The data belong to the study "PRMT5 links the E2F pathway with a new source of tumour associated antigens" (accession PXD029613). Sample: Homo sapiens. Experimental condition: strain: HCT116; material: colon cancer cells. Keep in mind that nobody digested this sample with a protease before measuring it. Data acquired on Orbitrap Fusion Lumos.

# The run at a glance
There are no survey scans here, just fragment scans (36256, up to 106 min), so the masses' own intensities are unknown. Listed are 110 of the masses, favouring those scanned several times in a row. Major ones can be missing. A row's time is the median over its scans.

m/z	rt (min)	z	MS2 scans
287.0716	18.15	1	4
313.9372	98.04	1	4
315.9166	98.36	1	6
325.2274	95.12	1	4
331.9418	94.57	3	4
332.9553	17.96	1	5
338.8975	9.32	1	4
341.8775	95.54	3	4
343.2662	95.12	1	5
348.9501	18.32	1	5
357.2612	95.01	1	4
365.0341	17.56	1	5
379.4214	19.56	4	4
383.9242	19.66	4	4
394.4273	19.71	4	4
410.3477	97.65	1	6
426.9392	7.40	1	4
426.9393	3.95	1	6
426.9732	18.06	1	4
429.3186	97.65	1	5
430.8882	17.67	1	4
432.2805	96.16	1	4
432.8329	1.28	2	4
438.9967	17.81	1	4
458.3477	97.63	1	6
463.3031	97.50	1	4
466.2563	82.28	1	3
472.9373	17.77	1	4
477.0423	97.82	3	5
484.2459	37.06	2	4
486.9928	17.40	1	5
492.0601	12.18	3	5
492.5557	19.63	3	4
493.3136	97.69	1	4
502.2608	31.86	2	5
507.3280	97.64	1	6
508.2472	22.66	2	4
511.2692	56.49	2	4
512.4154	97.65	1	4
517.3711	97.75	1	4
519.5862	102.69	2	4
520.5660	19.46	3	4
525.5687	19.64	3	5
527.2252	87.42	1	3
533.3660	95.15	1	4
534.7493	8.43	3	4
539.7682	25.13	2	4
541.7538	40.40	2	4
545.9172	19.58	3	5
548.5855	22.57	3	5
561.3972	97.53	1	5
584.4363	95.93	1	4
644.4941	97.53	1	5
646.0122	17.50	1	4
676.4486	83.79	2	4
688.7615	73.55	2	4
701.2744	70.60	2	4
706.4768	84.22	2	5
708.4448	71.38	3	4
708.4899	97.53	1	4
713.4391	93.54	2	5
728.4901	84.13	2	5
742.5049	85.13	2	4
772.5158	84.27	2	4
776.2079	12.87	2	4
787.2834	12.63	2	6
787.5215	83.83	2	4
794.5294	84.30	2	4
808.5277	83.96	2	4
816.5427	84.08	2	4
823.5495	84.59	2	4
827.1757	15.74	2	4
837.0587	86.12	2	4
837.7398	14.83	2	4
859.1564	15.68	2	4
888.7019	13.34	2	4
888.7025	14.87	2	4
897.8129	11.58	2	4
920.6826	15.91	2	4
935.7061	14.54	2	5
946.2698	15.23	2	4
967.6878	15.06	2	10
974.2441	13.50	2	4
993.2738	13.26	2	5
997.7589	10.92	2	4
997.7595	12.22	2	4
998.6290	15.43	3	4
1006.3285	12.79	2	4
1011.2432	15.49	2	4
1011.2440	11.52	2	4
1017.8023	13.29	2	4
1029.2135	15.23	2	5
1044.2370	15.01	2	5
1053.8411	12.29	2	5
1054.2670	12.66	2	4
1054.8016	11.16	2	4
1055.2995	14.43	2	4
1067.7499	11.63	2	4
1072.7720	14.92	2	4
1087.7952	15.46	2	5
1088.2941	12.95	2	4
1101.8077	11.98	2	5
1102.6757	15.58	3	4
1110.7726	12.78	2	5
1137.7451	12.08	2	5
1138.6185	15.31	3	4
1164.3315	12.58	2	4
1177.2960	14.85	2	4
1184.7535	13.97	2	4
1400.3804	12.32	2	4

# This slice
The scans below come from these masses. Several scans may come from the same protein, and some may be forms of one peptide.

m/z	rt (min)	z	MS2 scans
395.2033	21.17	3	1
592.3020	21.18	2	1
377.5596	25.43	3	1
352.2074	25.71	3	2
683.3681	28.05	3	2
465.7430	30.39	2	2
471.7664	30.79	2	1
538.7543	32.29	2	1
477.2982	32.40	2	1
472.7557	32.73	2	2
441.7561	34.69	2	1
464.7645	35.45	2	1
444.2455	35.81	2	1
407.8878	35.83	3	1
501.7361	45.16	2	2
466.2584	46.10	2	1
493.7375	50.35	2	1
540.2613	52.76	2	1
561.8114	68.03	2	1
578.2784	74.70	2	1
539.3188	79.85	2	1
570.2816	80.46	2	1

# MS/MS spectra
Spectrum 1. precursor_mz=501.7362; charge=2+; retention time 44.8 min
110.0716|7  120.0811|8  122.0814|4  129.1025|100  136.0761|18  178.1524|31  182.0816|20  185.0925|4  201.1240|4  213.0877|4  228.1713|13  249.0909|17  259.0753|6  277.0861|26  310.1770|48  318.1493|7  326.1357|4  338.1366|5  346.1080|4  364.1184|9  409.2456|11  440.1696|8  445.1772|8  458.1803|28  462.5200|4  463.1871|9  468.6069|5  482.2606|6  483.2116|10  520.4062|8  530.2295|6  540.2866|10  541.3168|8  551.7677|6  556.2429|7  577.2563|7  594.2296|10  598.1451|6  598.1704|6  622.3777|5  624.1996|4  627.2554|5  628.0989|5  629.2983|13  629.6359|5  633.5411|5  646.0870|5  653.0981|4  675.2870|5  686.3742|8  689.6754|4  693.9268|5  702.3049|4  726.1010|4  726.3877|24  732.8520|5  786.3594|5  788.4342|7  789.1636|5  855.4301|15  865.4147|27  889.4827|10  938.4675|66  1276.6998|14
Candidate peptides:
1) M[Oxidation]ESVMVKY - high, 99%
From: DNA-directed RNA polymerase II subunit RPB1 (POLR2A, P24928)
Ions assigned:
| m/z | ion |
|---|---|
| 136.0761 | immonium Y |
| 182.0816 | y1 |
| 213.0877 | b2-64 |
| 249.0909 | a2 |
| 259.0753 | b2-18 |
| 277.0861 | b2 |
| 310.1770 | y2 |
| 318.1493 | SVM internal |
| 346.1080 | b3-18 |
| 364.1184 | b3 |
| 409.2456 | y3 |
| 445.1772 | b4-18 |
| 463.1871 | b4 |
| 530.2295 | b5-64 |
| 540.2866 | y4 |
| 594.2296 | b5 |
| 629.2983 | b6-64 |
| 675.2870 | b6-18 |
| 726.3877 | y6 |
| 855.4301 | y7 |

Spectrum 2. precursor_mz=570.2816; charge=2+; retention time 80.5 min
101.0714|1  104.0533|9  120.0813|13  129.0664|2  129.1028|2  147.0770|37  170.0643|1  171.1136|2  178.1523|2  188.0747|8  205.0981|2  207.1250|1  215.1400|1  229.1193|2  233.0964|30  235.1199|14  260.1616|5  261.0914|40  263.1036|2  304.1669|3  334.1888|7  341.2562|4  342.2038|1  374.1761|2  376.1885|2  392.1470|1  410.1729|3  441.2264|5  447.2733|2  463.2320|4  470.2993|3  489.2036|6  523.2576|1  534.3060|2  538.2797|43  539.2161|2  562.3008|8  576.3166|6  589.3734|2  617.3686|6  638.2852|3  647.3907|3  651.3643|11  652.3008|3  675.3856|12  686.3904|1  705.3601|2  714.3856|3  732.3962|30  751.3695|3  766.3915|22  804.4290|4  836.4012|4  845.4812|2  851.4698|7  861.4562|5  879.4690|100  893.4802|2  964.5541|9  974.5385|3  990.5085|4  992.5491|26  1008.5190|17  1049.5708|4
Candidate peptides:
1) MEIDIPHVW - high, 99%
From: Eukaryotic translation initiation factor 4 gamma 1 (EIF4G1, Q04637)
Ions assigned:
| m/z | ion |
|---|---|
| 104.0533 | immonium M |
| 205.0981 | y1 |
| 207.1250 | PH-28 internal |
| 229.1193 | ID internal |
| 233.0964 | a2 |
| 235.1199 | PH internal |
| 261.0914 | b2 |
| 304.1669 | y2 |
| 334.1888 | PHV internal |
| 342.2038 | IDI internal |
| 374.1761 | b3 |
| 441.2264 | y3 |
| 447.2733 | IPHV internal |
| 463.2320 | DIPH internal |
| 489.2036 | b4 |
| 538.2797 | y4 |
| 651.3643 | y5 |
| 766.3915 | y6 |
| 836.4012 | b7 |
| 879.4690 | y7 |
| 990.5085 | y8-18 |
| 1008.5190 | y8 |

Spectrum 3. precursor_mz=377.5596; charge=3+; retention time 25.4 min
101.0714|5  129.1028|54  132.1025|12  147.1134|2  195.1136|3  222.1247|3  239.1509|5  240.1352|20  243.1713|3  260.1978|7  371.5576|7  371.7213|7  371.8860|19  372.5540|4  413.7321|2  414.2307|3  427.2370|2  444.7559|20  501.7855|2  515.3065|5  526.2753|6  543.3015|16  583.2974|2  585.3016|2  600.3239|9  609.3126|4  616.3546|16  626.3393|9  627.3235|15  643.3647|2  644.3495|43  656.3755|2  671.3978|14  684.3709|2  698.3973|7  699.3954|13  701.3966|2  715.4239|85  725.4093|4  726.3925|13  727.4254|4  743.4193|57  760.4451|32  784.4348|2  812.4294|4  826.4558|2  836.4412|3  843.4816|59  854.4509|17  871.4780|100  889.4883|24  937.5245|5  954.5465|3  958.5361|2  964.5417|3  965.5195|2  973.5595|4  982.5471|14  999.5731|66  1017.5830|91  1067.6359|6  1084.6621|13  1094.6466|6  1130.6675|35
Candidate peptides:
1) RRTETVQKL - high, 99%
From: Chloride intracellular channel protein 1 (CLIC1, O00299)
Ions assigned:
| m/z | ion |
|---|---|
| 101.0714 | immonium Q |
| 132.1025 | y1 |
| 243.1713 | y2-17 |
| 260.1978 | y2 |
| 371.5576 | p-18^3 |
| 371.8860 | p-17^3 |
| 427.2370 | b7-18^2 |
| 515.3065 | a4 |
| 526.2753 | b4-17 |
| 543.3015 | b4 |
| 616.3546 | a5 |
| 626.3393 | b5-18 |
| 627.3235 | b5-17 |
| 644.3495 | b5 |
| 715.4239 | a6 |
| 725.4093 | b6-18 |
| 726.3925 | b6-17 |
| 743.4193 | b6 |
| 843.4816 | a7 |
| 854.4509 | b7-17 |
| 871.4780 | b7 |
| 982.5471 | b8-17 |
| 999.5731 | b8 |
| 1130.6675 | p |

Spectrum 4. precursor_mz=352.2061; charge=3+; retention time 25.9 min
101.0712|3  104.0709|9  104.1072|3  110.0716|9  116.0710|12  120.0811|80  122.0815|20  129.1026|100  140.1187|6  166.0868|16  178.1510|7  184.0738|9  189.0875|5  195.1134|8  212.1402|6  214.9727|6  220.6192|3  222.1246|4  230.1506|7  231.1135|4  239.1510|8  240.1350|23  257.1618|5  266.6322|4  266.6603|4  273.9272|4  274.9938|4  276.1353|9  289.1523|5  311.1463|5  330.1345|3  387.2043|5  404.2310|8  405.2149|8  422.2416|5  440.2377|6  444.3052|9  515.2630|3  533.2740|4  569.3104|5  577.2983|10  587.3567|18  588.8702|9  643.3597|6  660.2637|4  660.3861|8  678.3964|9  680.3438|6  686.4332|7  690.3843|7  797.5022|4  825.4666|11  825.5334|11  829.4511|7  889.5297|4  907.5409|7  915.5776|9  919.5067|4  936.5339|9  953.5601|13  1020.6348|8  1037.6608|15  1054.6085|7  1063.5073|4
Candidate peptides:
1) TKKQFQKF - high, 99%
From: Small ribosomal subunit protein uS17 (RPS11, P62280)
Ions assigned:
| m/z | ion |
|---|---|
| 101.0712 | immonium Q |
| 120.0811 | immonium F |
| 166.0868 | y1 |
| 212.1402 | b2-18 |
| 230.1506 | b2 |
| 404.2310 | y3-18 |
| 405.2149 | y3-17 |
| 422.2416 | y3 |
| 569.3104 | y4 |
| 680.3438 | y5-17 |
| 825.4666 | y6 |
| 889.5297 | b7 |
| 936.5339 | y7-17 |
| 953.5601 | y7 |
| 1054.6085 | p |

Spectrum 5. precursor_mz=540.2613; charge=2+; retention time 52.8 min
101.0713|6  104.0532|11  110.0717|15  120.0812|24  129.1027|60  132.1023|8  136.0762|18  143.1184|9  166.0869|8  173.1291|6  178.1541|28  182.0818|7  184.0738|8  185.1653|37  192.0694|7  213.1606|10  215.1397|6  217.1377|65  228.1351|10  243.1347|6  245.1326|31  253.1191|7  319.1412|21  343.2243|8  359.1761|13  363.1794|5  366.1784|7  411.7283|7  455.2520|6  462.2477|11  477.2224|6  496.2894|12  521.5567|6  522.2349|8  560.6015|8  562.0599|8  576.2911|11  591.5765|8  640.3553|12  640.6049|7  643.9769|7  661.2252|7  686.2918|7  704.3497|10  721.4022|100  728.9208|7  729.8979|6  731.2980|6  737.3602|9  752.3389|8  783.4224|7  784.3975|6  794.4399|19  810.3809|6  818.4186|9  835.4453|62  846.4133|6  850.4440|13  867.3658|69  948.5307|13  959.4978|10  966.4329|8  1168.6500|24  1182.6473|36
Candidate peptides:
1) LVDGYNVHY - fairly high, 90%
From: Mitochondrial disaggregase (CLPB, Q9H078)
Ions assigned:
| m/z | ion |
|---|---|
| 110.0717 | immonium H |
| 136.0762 | immonium Y |
| 182.0818 | y1 |
| 185.1653 | a2 |
| 213.1606 | b2 |
| 319.1412 | y2 |
| 752.3389 | y6 |
| 867.3658 | y7 |
| 966.4329 | y8 |

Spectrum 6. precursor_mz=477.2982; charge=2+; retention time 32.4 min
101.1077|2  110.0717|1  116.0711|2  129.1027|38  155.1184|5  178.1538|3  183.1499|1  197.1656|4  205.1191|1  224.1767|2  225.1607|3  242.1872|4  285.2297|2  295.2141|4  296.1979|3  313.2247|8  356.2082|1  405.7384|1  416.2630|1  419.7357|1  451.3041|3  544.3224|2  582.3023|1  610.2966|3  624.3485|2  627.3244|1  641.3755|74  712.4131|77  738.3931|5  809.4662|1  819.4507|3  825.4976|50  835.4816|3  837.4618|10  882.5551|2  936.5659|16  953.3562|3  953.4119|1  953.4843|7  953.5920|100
Candidate peptides:
1) KLAALRQGP - high, 99%
From: Ras-GEF domain-containing family member 1C (RASGEF1C, Q8N431)
Ions assigned:
| m/z | ion |
|---|---|
| 101.1077 | a1 |
| 116.0711 | y1 |
| 224.1767 | b2-18 |
| 225.1607 | b2-17 |
| 242.1872 | b2 |
| 285.2297 | a3 |
| 295.2141 | b3-18 |
| 296.1979 | b3-17 |
| 313.2247 | b3 |
| 624.3485 | y6-17 |
| 641.3755 | y6 |
| 712.4131 | y7 |
| 825.4976 | y8 |
| 953.5920 | p |

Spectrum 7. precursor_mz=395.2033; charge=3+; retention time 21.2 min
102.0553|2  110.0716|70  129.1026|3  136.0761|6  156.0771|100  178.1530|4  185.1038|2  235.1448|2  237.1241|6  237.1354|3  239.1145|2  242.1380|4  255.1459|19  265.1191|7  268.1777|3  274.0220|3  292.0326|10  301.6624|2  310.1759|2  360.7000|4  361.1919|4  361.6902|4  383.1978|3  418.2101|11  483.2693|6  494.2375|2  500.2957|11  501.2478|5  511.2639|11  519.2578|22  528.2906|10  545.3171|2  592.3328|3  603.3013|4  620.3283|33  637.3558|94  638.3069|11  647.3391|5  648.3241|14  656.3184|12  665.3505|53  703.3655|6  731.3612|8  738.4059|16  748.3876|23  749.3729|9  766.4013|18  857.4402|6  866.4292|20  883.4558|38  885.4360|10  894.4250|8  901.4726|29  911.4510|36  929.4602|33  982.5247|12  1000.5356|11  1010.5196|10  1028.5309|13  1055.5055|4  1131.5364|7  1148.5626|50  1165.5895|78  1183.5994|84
Candidate peptides:
1) KRNEHTYVH - high, 99%
From: Alanine--tRNA ligase, cytoplasmic (AARS1, P49588)
Ions assigned:
| m/z | ion |
|---|---|
| 102.0553 | immonium E |
| 110.0716 | immonium H |
| 136.0761 | immonium Y |
| 156.0771 | y1 |
| 237.1241 | TY-28 internal |
| 237.1354 | y2-18 |
| 239.1145 | HT internal |
| 255.1459 | y2 |
| 265.1191 | TY internal |
| 268.1777 | b2-17 |
| 418.2101 | y3 |
| 500.2957 | a4 |
| 501.2478 | y4-18 |
| 511.2639 | b4-17 |
| 519.2578 | y4 |
| 528.2906 | b4 |
| 637.3558 | a5 |
| 638.3069 | y5-18 |
| 647.3391 | b5-18 |
| 648.3241 | b5-17 |
| 656.3184 | y5 |
| 665.3505 | b5 |
| 738.4059 | a6 |
| 748.3876 | b6-18 |
| 749.3729 | b6-17 |
| 766.4013 | b6 |
| 901.4726 | a7 |
| 911.4510 | b7-18 |
| 929.4602 | b7 |
| 1000.5356 | a8 |
| 1010.5196 | b8-18 |
| 1028.5309 | b8 |
| 1055.5055 | y8 |
| 1183.5994 | p |

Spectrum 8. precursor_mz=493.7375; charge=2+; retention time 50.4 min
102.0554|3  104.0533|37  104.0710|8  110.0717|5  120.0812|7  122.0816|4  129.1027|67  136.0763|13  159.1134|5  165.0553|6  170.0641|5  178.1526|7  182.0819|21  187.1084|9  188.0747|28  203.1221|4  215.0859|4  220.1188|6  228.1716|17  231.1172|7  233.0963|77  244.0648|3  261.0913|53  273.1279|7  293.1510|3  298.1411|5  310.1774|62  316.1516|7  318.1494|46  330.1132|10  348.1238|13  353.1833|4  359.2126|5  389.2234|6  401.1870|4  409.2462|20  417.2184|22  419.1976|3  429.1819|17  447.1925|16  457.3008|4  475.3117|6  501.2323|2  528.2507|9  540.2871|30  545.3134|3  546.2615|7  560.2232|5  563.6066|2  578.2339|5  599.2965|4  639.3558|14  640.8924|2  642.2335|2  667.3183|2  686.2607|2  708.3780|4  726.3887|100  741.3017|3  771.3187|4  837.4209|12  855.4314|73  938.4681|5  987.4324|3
Against scan 1, this peptide measures about 16.00 Da lighter. Recurring here: that scan's y1, y2, y3, y4, y6 and y7. Shifted by that mass: that scan's b2 to 261.0913, b3 to 348.1238, b4 to 447.1925, b5 to 578.2339.
Candidate peptides:
1) MESVMVKY - high, 99%
From: DNA-directed RNA polymerase II subunit RPB1 (POLR2A, P24928)
Ions assigned:
| m/z | ion |
|---|---|
| 102.0554 | immonium E |
| 104.0533 | immonium M |
| 136.0763 | immonium Y |
| 159.1134 | SV-28 internal |
| 182.0819 | y1 |
| 187.1084 | SV internal |
| 203.1221 | VM-28 internal |
| 228.1716 | VK internal |
| 231.1172 | VM internal |
| 233.0963 | a2 |
| 261.0913 | b2 |
| 293.1510 | y2-17 |
| 298.1411 | ESV-18 internal |
| 310.1774 | y2 |
| 316.1516 | ESV internal |
| 318.1494 | SVM internal |
| 330.1132 | b3-18 |
| 348.1238 | b3 |
| 359.2126 | MVK internal |
| 409.2462 | y3 |
| 417.2184 | SVMV internal |
| 419.1976 | a4 |
| 429.1819 | b4-18 |
| 447.1925 | b4 |
| 540.2871 | y4 |
| 560.2232 | b5-18 |
| 578.2339 | b5 |
| 639.3558 | y5 |
| 708.3780 | y6-18 |
| 726.3887 | y6 |
| 837.4209 | y7-18 |
| 855.4314 | y7 |

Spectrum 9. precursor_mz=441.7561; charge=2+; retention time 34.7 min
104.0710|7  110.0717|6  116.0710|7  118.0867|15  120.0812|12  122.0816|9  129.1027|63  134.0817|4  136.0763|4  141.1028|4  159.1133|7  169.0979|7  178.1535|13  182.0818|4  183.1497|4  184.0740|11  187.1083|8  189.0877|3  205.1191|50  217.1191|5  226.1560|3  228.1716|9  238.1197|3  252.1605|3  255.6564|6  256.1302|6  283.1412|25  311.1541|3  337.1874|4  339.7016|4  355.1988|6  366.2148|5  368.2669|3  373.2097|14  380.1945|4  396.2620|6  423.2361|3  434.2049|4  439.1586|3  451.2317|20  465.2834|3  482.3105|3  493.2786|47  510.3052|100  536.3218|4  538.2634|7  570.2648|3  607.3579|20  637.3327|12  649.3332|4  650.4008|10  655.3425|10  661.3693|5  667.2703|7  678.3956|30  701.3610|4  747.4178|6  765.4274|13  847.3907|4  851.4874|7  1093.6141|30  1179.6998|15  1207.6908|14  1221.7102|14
Candidate peptides:
1) KVPANPASV - high, 99%
From: Mitochondrial antiviral-signaling protein (MAVS, Q7Z434)
Ions assigned:
| m/z | ion |
|---|---|
| 118.0867 | y1 |
| 141.1028 | PA-28 internal |
| 169.0979 | PA internal |
| 187.1083 | y2-18 |
| 205.1191 | y2 |
| 228.1716 | b2 |
| 238.1197 | PAS-18 internal |
| 255.6564 | b5^2 |
| 256.1302 | PAS internal |
| 283.1412 | PAN internal |
| 339.7016 | b7^2 |
| 355.1988 | y4-18 |
| 368.2669 | a4 |
| 373.2097 | y4 |
| 380.1945 | PANP internal |
| 396.2620 | b4 |
| 451.2317 | PANPA internal |
| 482.3105 | a5 |
| 493.2786 | b5-17 |
| 510.3052 | b5 |
| 538.2634 | PANPAS internal |
| 607.3579 | b6 |
| 637.3327 | y7-18 |
| 650.4008 | a7 |
| 655.3425 | y7 |
| 661.3693 | b7-17 |
| 678.3956 | b7 |
| 747.4178 | b8-18 |
| 765.4274 | b8 |

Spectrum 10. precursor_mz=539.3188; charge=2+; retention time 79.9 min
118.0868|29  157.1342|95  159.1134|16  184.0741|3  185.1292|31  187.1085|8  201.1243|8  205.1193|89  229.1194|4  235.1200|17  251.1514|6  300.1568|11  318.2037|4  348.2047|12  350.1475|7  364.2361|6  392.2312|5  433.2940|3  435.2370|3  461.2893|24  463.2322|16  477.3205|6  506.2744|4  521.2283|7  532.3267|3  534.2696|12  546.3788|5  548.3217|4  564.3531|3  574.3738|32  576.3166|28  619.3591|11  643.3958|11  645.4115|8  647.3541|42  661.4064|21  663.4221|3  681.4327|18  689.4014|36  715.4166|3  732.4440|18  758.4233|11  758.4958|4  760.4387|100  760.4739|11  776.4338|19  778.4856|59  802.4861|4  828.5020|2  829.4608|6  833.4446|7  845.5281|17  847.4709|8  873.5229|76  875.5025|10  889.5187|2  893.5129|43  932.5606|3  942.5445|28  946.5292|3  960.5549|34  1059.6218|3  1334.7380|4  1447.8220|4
Candidate peptides:
1) AIDPHLLLSV - high, 99%
From: Sister chromatid cohesion protein PDS5 homolog A (PDS5A, Q29RF7)
Ions assigned:
| m/z | ion |
|---|---|
| 118.0868 | y1 |
| 157.1342 | a2 |
| 185.1292 | b2 |
| 187.1085 | y2-18 |
| 201.1243 | LS internal |
| 205.1193 | y2 |
| 229.1194 | ID internal |
| 235.1200 | PH internal |
| 251.1514 | HL internal |
| 300.1568 | b3 |
| 318.2037 | y3 |
| 348.2047 | PHL internal |
| 350.1475 | DPH internal |
| 364.2361 | HLL internal |
| 461.2893 | PHLL internal |
| 463.2322 | IDPH internal |
| 477.3205 | HLLL internal |
| 506.2744 | a5 |
| 534.2696 | b5 |
| 574.3738 | PHLLL internal |
| 619.3591 | a6 |
| 647.3541 | b6 |
| 661.4064 | PHLLLS internal |
| 663.4221 | y6-18 |
| 681.4327 | y6 |
| 732.4440 | a7 |
| 760.4387 | b7 |
| 760.4739 | y7-18 |
| 778.4856 | y7 |
| 845.5281 | a8 |
| 873.5229 | b8 |
| 875.5025 | y8-18 |
| 893.5129 | y8 |
| 932.5606 | a9 |
| 942.5445 | b9-18 |
| 960.5549 | b9 |

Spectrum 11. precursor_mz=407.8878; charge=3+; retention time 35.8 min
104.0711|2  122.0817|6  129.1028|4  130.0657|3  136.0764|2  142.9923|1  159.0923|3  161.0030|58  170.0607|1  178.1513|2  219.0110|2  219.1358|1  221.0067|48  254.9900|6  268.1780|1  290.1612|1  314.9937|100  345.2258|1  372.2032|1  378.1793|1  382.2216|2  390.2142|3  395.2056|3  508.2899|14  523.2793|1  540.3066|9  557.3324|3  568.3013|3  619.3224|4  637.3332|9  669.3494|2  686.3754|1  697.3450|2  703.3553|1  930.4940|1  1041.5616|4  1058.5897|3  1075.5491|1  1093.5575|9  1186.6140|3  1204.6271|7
Candidate peptides:
1) KRNWEIRGY - high, 99%
From: Oxidative stress-induced growth inhibitor 2 (OSGIN2, Q9Y236)
Ions assigned:
| m/z | ion |
|---|---|
| 136.0764 | immonium Y |
| 159.0923 | immonium W |
| 268.1780 | b2-17 |
| 378.1793 | y3-17 |
| 382.2216 | b3-17 |
| 395.2056 | y3 |
| 508.2899 | y4 |
| 568.3013 | b4-17 |
| 619.3224 | y5-18 |
| 637.3332 | y5 |
| 697.3450 | b5-17 |
| 1075.5491 | y8-18 |
| 1093.5575 | y8 |

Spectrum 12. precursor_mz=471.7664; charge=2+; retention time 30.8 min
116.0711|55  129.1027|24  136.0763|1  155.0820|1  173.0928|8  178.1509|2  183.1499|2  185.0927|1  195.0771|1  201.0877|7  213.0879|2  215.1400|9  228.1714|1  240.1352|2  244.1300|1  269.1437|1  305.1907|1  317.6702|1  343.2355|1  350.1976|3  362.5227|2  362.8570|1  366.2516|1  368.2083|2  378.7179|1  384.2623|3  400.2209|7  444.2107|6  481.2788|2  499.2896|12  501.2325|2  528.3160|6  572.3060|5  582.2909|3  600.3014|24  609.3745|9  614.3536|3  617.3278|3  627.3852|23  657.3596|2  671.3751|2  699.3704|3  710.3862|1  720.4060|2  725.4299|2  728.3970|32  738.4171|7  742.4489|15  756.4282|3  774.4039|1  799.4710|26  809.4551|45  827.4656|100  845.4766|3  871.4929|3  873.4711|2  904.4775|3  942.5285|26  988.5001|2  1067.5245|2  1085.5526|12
Candidate peptides:
1) AEKDGVKVP - high, 99%
From: Ubiquitin-conjugating enzyme E2 R2 (UBE2R2, Q712K3)
Ions assigned:
| m/z | ion |
|---|---|
| 116.0711 | y1 |
| 173.0928 | a2 |
| 201.0877 | b2 |
| 215.1400 | y2 |
| 228.1714 | VK internal |
| 244.1300 | KD internal |
| 343.2355 | y3 |
| 384.2623 | GVKV internal |
| 400.2209 | KDGV internal |
| 444.2107 | b4 |
| 501.2325 | b5 |
| 572.3060 | a6 |
| 582.2909 | b6-18 |
| 600.3014 | b6 |
| 614.3536 | y6 |
| 710.3862 | b7-18 |
| 728.3970 | b7 |
| 742.4489 | y7 |
| 799.4710 | a8 |
| 809.4551 | b8-18 |
| 827.4656 | b8 |
| 871.4929 | y8 |
| 942.5285 | p |

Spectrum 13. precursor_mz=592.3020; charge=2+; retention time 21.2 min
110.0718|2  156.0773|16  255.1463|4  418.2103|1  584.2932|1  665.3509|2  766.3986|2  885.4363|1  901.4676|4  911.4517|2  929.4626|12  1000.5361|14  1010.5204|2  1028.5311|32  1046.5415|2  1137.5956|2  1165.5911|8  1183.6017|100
Same neutral mass as scan 7, at another charge and at about the same time. Recurring here: scan 7's b5, b6, b7, b8, y1, y2 and y3.
Candidate peptides:
1) KRNEHTYVH - high, 99%
From: Alanine--tRNA ligase, cytoplasmic (AARS1, P49588)
Ions assigned:
| m/z | ion |
|---|---|
| 110.0718 | immonium H |
| 156.0773 | y1 |
| 255.1463 | y2 |
| 418.2103 | y3 |
| 665.3509 | b5 |
| 766.3986 | b6 |
| 901.4676 | a7 |
| 911.4517 | b7-18 |
| 929.4626 | b7 |
| 1000.5361 | a8 |
| 1010.5204 | b8-18 |
| 1028.5311 | b8 |
| 1183.6017 | p |

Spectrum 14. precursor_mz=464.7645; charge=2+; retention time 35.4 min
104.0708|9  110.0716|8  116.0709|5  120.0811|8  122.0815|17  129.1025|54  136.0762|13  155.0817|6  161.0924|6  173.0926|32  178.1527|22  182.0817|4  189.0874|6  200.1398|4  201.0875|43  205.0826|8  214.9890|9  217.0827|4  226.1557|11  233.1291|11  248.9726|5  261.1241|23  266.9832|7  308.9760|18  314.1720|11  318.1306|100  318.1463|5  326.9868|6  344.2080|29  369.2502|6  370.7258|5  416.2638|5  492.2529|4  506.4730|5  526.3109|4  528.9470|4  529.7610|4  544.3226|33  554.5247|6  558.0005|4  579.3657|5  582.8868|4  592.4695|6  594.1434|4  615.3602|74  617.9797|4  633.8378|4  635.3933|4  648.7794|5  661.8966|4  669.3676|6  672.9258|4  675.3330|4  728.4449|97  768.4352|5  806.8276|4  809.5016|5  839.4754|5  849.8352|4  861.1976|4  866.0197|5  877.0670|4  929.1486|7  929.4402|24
Candidate peptides:
1) AELAQRVAA - high, 99%
From: Liprin-alpha-1 (PPFIA1, Q13136)
Ions assigned:
| m/z | ion |
|---|---|
| 161.0924 | y2 |
| 173.0926 | a2 |
| 201.0875 | b2 |
| 314.1720 | b3 |
| 416.2638 | y4 |
| 544.3226 | y5 |
| 615.3602 | y6 |
| 669.3676 | b6 |
| 728.4449 | y7 |
| 768.4352 | b7 |
| 839.4754 | b8 |

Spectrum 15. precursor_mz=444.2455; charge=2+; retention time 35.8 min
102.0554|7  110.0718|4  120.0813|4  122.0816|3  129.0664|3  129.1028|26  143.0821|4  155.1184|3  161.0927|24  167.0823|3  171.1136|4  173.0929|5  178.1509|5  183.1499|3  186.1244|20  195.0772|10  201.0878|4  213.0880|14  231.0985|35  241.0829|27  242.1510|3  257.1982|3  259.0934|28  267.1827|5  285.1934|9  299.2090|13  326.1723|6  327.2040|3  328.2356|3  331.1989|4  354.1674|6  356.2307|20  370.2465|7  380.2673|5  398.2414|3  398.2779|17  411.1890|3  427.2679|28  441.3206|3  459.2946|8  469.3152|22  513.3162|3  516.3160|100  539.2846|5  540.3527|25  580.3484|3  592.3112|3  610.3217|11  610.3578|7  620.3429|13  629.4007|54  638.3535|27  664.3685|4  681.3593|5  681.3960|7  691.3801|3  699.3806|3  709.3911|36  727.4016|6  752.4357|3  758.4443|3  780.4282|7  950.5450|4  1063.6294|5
Candidate peptides:
1) EEIGKVAAA - high, 99%
From: Dr1-associated corepressor (DRAP1, Q14919)
Ions assigned:
| m/z | ion |
|---|---|
| 102.0554 | a1 |
| 143.0821 | y2-18 |
| 161.0927 | y2 |
| 171.1136 | IG internal |
| 186.1244 | GK internal |
| 231.0985 | a2 |
| 241.0829 | b2-18 |
| 242.1510 | VAA internal |
| 259.0934 | b2 |
| 285.1934 | GKV internal |
| 299.2090 | IGK internal |
| 331.1989 | y4 |
| 354.1674 | b3-18 |
| 356.2307 | GKVA internal |
| 370.2465 | KVAA internal |
| 398.2779 | IGKV internal |
| 411.1890 | b4-18 |
| 459.2946 | y5 |
| 516.3160 | y6 |
| 539.2846 | b5-18 |
| 629.4007 | y7 |
| 638.3535 | b6-18 |
| 709.3911 | b7-18 |
| 727.4016 | b7 |
| 758.4443 | y8 |
| 780.4282 | b8-18 |

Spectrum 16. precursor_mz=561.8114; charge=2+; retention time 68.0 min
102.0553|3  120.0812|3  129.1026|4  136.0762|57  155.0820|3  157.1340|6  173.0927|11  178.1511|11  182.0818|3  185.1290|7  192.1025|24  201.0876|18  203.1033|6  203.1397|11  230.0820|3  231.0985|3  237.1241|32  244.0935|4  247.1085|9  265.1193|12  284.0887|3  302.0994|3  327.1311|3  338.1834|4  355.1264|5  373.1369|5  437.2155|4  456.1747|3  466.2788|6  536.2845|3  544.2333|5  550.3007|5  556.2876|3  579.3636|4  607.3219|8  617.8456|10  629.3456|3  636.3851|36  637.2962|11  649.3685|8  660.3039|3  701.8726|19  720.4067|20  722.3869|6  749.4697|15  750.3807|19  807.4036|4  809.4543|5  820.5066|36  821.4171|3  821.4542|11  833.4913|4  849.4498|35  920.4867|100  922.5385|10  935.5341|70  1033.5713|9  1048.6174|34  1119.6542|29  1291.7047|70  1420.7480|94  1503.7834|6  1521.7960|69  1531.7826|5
Candidate peptides:
1) AEIDAHLVALA - high, 99%
From: Proteasome subunit alpha type-6 (PSMA6, P60900)
Ions assigned:
| m/z | ion |
|---|---|
| 102.0553 | immonium E |
| 173.0927 | a2 |
| 185.1290 | y2-18 |
| 201.0876 | b2 |
| 203.1397 | y2 |
| 437.2155 | IDAH internal |
| 637.2962 | b6 |
| 722.3869 | a7 |
| 750.3807 | b7 |
| 809.4543 | y8 |
| 821.4542 | a8 |
| 849.4498 | b8 |
| 920.4867 | b9 |
| 922.5385 | y9 |
| 1033.5713 | b10 |

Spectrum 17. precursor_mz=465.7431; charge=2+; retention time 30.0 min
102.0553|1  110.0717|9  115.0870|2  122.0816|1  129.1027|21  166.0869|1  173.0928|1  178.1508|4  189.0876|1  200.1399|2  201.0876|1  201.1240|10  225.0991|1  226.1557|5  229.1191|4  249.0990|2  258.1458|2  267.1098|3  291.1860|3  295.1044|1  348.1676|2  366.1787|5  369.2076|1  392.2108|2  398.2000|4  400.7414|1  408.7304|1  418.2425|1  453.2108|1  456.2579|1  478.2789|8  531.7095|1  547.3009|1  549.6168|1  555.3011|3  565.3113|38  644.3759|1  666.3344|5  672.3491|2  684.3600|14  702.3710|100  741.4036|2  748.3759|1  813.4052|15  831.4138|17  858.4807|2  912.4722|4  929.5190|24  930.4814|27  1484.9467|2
Candidate peptides:
1) VEHSGRVF - high, 99%
From: F-box/WD repeat-containing protein 11 (FBXW11, Q9UKB1) (or a close relative)
Ions assigned:
| m/z | ion |
|---|---|
| 102.0553 | immonium E |
| 110.0717 | immonium H |
| 166.0869 | y1 |
| 201.1240 | a2 |
| 225.0991 | HS internal |
| 229.1191 | b2 |
| 249.0990 | EH-18 internal |
| 267.1098 | EH internal |
| 348.1676 | b3-18 |
| 366.1787 | b3 |
| 453.2108 | b4 |
| 478.2789 | y4 |
| 547.3009 | y5-18 |
| 565.3113 | y5 |
| 666.3344 | b6 |
| 684.3600 | y6-18 |
| 702.3710 | y6 |
| 748.3759 | b7-17 |
| 813.4052 | y7-18 |
| 831.4138 | y7 |
| 930.4814 | p |

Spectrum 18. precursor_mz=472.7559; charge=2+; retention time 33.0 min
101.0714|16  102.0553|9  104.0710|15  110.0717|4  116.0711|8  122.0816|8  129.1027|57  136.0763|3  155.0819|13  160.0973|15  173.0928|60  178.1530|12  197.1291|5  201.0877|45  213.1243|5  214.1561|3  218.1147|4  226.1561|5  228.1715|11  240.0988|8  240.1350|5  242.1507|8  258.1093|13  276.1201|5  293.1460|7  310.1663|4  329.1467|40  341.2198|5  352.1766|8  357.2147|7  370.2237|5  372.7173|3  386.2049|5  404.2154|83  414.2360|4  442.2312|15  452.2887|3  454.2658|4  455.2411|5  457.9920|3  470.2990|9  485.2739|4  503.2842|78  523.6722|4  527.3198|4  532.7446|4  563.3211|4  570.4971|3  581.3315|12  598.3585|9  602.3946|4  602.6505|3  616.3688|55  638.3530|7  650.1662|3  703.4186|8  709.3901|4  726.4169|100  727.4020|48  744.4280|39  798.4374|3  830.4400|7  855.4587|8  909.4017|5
Candidate peptides:
1) AEQLVKEGA - high, 99%
From: Zinc finger protein 609 (ZNF609, O15014)
Ions assigned:
| m/z | ion |
|---|---|
| 101.0714 | immonium Q |
| 102.0553 | immonium E |
| 173.0928 | a2 |
| 201.0877 | b2 |
| 214.1561 | QL-28 internal |
| 228.1715 | VK internal |
| 242.1507 | QL internal |
| 258.1093 | y3-18 |
| 276.1201 | y3 |
| 329.1467 | b3 |
| 341.2198 | QLV internal |
| 357.2147 | VKE internal |
| 372.7173 | y7^2 |
| 386.2049 | y4-18 |
| 404.2154 | y4 |
| 414.2360 | a4 |
| 442.2312 | b4 |
| 470.2990 | LVKE internal |
| 485.2739 | y5-18 |
| 503.2842 | y5 |
| 598.3585 | y6-18 |
| 616.3688 | y6 |
| 726.4169 | y7-18 |
| 727.4020 | y7-17 |
| 744.4280 | y7 |
| 798.4374 | b7 |
| 855.4587 | b8 |

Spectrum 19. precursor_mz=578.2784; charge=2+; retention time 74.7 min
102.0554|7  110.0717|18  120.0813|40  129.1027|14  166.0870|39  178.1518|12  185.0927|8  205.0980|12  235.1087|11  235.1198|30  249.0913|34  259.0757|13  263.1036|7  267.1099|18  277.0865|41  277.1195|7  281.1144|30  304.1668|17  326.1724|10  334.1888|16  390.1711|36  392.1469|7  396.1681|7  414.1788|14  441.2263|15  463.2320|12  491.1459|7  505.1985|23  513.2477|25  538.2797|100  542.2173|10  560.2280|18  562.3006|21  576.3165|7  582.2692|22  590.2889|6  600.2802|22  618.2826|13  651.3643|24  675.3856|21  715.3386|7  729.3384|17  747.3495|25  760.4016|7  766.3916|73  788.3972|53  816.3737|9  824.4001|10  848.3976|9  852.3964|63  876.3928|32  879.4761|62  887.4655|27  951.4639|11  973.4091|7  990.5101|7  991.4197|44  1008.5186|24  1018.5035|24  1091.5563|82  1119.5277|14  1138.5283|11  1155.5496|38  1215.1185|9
Against scan 2, the neutral mass is about 15.99 Da heavier. Recurring here: that scan's y1, y2, y3, y4, y5, y6, y7 and y8. Shifted by that mass: that scan's b2 to 277.0865, b3 to 390.1711, b4 to 505.1985, b7 to 852.3964.
Candidate peptides:
1) M[Oxidation]EIDIPHVW - high, 99%
From: Eukaryotic translation initiation factor 4 gamma 1 (EIF4G1, Q04637)
Ions assigned:
| m/z | ion |
|---|---|
| 102.0554 | immonium E |
| 110.0717 | immonium H |
| 205.0980 | y1 |
| 235.1198 | PH internal |
| 249.0913 | a2 |
| 259.0757 | b2-18 |
| 277.0865 | b2 |
| 304.1668 | y2 |
| 326.1724 | b3-64 |
| 334.1888 | PHV internal |
| 390.1711 | b3 |
| 441.2263 | y3 |
| 463.2320 | DIPH internal |
| 505.1985 | b4 |
| 538.2797 | y4 |
| 590.2889 | a5 |
| 618.2826 | b5 |
| 651.3643 | y5 |
| 715.3386 | b6 |
| 766.3916 | y6 |
| 788.3972 | b7-64 |
| 824.4001 | a7 |
| 852.3964 | b7 |
| 879.4761 | y7 |
| 887.4655 | b8-64 |
| 951.4639 | b8 |
| 990.5101 | y8-18 |
| 1008.5186 | y8 |
| 1155.5496 | p |
Probable co-eluting peptide: HEFVSFEDF/2 at m/z 578.75, with y1 166.0870, b2 267.1099, y2 281.1144, b3 414.1788, b4 513.2477, b5 600.2802, b6 747.3495, b7 876.3928, b8 991.4197

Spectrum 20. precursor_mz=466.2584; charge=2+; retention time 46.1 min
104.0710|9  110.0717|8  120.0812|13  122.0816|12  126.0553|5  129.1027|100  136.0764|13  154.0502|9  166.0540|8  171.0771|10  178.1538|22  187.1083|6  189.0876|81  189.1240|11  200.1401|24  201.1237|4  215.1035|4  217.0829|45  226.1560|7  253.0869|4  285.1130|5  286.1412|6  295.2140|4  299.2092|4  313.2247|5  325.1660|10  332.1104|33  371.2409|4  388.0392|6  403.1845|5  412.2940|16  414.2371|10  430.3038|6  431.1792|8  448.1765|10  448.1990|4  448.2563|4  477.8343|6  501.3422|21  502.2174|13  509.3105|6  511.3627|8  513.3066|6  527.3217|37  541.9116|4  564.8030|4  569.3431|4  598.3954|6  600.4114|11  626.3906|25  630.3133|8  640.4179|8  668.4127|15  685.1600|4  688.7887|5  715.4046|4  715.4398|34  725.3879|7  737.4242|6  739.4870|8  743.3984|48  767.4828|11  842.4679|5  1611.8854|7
Candidate peptides:
1) SEDVAKIVA - high, 99%
From: MKI67 FHA domain-interacting nucleolar phosphoprotein (NIFK, Q9BYG3)
Ions assigned:
| m/z | ion |
|---|---|
| 189.0876 | a2 |
| 189.1240 | y2 |
| 217.0829 | b2 |
| 286.1412 | DVA internal |
| 299.2092 | VAK internal |
| 313.2247 | AKI internal |
| 332.1104 | b3 |
| 403.1845 | a4 |
| 412.2940 | y4-18 |
| 414.2371 | DVAK internal |
| 430.3038 | y4 |
| 431.1792 | b4 |
| 501.3422 | y5 |
| 502.2174 | b5 |
| 600.4114 | y6 |
| 630.3133 | b6 |
| 715.4046 | a7 |
| 715.4398 | y7 |
| 725.3879 | b7-18 |
| 743.3984 | b7 |
| 842.4679 | b8 |

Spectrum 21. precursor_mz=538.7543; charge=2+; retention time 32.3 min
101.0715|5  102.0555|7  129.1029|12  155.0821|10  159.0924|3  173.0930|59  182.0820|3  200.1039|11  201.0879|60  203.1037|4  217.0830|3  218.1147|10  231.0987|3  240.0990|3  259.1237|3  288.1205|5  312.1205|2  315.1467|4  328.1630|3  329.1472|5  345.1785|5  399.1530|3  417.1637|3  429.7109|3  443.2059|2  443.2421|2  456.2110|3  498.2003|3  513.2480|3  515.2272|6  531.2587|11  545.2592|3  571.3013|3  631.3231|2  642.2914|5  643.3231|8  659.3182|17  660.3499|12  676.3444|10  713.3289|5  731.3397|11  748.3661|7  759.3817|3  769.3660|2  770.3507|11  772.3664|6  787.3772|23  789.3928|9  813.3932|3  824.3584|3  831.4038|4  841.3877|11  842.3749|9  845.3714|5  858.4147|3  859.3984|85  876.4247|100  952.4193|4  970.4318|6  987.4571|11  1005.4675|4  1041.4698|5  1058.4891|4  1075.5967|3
Candidate peptides:
1) AESEKWQQA - high, 99%
From: 26S proteasome non-ATPase regulatory subunit 12 (PSMD12, O00232)
Ions assigned:
| m/z | ion |
|---|---|
| 101.0715 | immonium Q |
| 102.0555 | immonium E |
| 159.0924 | immonium W |
| 173.0930 | a2 |
| 200.1039 | y2-18 |
| 201.0879 | b2 |
| 217.0830 | ES internal |
| 218.1147 | y2 |
| 288.1205 | b3 |
| 315.1467 | WQ internal |
| 328.1630 | y3-18 |
| 329.1472 | y3-17 |
| 345.1785 | SEK internal |
| 399.1530 | b4-18 |
| 417.1637 | b4 |
| 429.7109 | y7-18^2 |
| 443.2059 | WQQ internal |
| 443.2421 | KWQ internal |
| 515.2272 | y4-17 |
| 531.2587 | SEKW internal |
| 545.2592 | b5 |
| 571.3013 | KWQQ internal |
| 643.3231 | y5-17 |
| 660.3499 | y5 |
| 713.3289 | b6-18 |
| 731.3397 | b6 |
| 772.3664 | y6-17 |
| 789.3928 | y6 |
| 831.4038 | a7 |
| 841.3877 | b7-18 |
| 842.3749 | b7-17 |
| 858.4147 | y7-18 |
| 859.3984 | b7 |
| 876.4247 | y7 |
| 970.4318 | b8-17 |
| 987.4571 | b8 |
| 1005.4675 | y8 |

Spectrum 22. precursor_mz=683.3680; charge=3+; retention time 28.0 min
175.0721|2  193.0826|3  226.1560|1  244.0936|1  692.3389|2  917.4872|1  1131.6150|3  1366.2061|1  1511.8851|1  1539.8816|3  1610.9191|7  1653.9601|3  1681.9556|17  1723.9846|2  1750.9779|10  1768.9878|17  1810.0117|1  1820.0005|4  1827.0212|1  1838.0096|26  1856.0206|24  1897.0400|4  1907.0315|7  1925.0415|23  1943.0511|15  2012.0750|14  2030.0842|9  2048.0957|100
Candidate peptides:
1) FREGTTPKPKRAAVAASSSS - fairly high, 90%
From: Large ribosomal subunit protein eL37 (RPL37, P61927)
Ions assigned:
| m/z | ion |
|---|---|
| 175.0721 | y2-18 |
| 193.0826 | y2 |
| 226.1560 | PK internal |
| 692.3389 | b6 |
| 917.4872 | b8 |
| 1131.6150 | y12 |
| 1511.8851 | a14 |
| 1539.8816 | b14 |
| 1610.9191 | b15 |
| 1653.9601 | a16 |
| 1681.9556 | b16 |
| 1750.9779 | b17-18 |
| 1768.9878 | b17 |
| 1838.0096 | b18-18 |
| 1856.0206 | b18 |
| 1925.0415 | b19-18 |
| 1943.0511 | b19 |
| 2048.0957 | p |

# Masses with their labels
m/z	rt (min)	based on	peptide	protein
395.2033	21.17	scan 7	KRNEHTYVH	AARS1
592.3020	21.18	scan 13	KRNEHTYVH	AARS1
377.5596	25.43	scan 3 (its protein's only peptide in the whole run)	RRTETVQKL	CLIC1 (rests on one peptide)
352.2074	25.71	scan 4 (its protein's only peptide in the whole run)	TKKQFQKF	RPS11 (rests on one peptide)
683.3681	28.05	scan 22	FREGTTPKPKRAAVAASSSS	RPL37
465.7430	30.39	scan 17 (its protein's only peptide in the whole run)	VEHSGRVF	FBXW11 (or a close relative) (rests on one peptide)
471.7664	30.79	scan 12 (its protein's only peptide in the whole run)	AEKDGVKVP	UBE2R2 (rests on one peptide)
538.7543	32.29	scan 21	AESEKWQQA	PSMD12
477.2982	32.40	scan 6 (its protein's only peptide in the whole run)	KLAALRQGP	RASGEF1C (rests on one peptide)
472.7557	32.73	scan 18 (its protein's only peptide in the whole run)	AEQLVKEGA	ZNF609 (rests on one peptide)
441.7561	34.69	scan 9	KVPANPASV	MAVS
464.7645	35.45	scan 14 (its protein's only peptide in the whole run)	AELAQRVAA	PPFIA1 (rests on one peptide)
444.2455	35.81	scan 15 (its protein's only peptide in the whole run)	EEIGKVAAA	DRAP1 (rests on one peptide)
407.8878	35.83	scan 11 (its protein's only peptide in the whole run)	KRNWEIRGY	OSGIN2 (rests on one peptide)
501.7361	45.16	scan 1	M[Oxidation]ESVMVKY	POLR2A
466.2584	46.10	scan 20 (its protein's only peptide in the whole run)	SEDVAKIVA	NIFK (rests on one peptide)
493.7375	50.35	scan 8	MESVMVKY	POLR2A
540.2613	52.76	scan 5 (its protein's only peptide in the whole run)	LVDGYNVHY	CLPB (rests on one peptide)
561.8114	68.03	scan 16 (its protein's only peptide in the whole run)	AEIDAHLVALA	PSMA6 (rests on one peptide)
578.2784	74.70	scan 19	M[Oxidation]EIDIPHVW	EIF4G1
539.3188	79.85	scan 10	AIDPHLLLSV	PDS5A
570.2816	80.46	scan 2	MEIDIPHVW	EIF4G1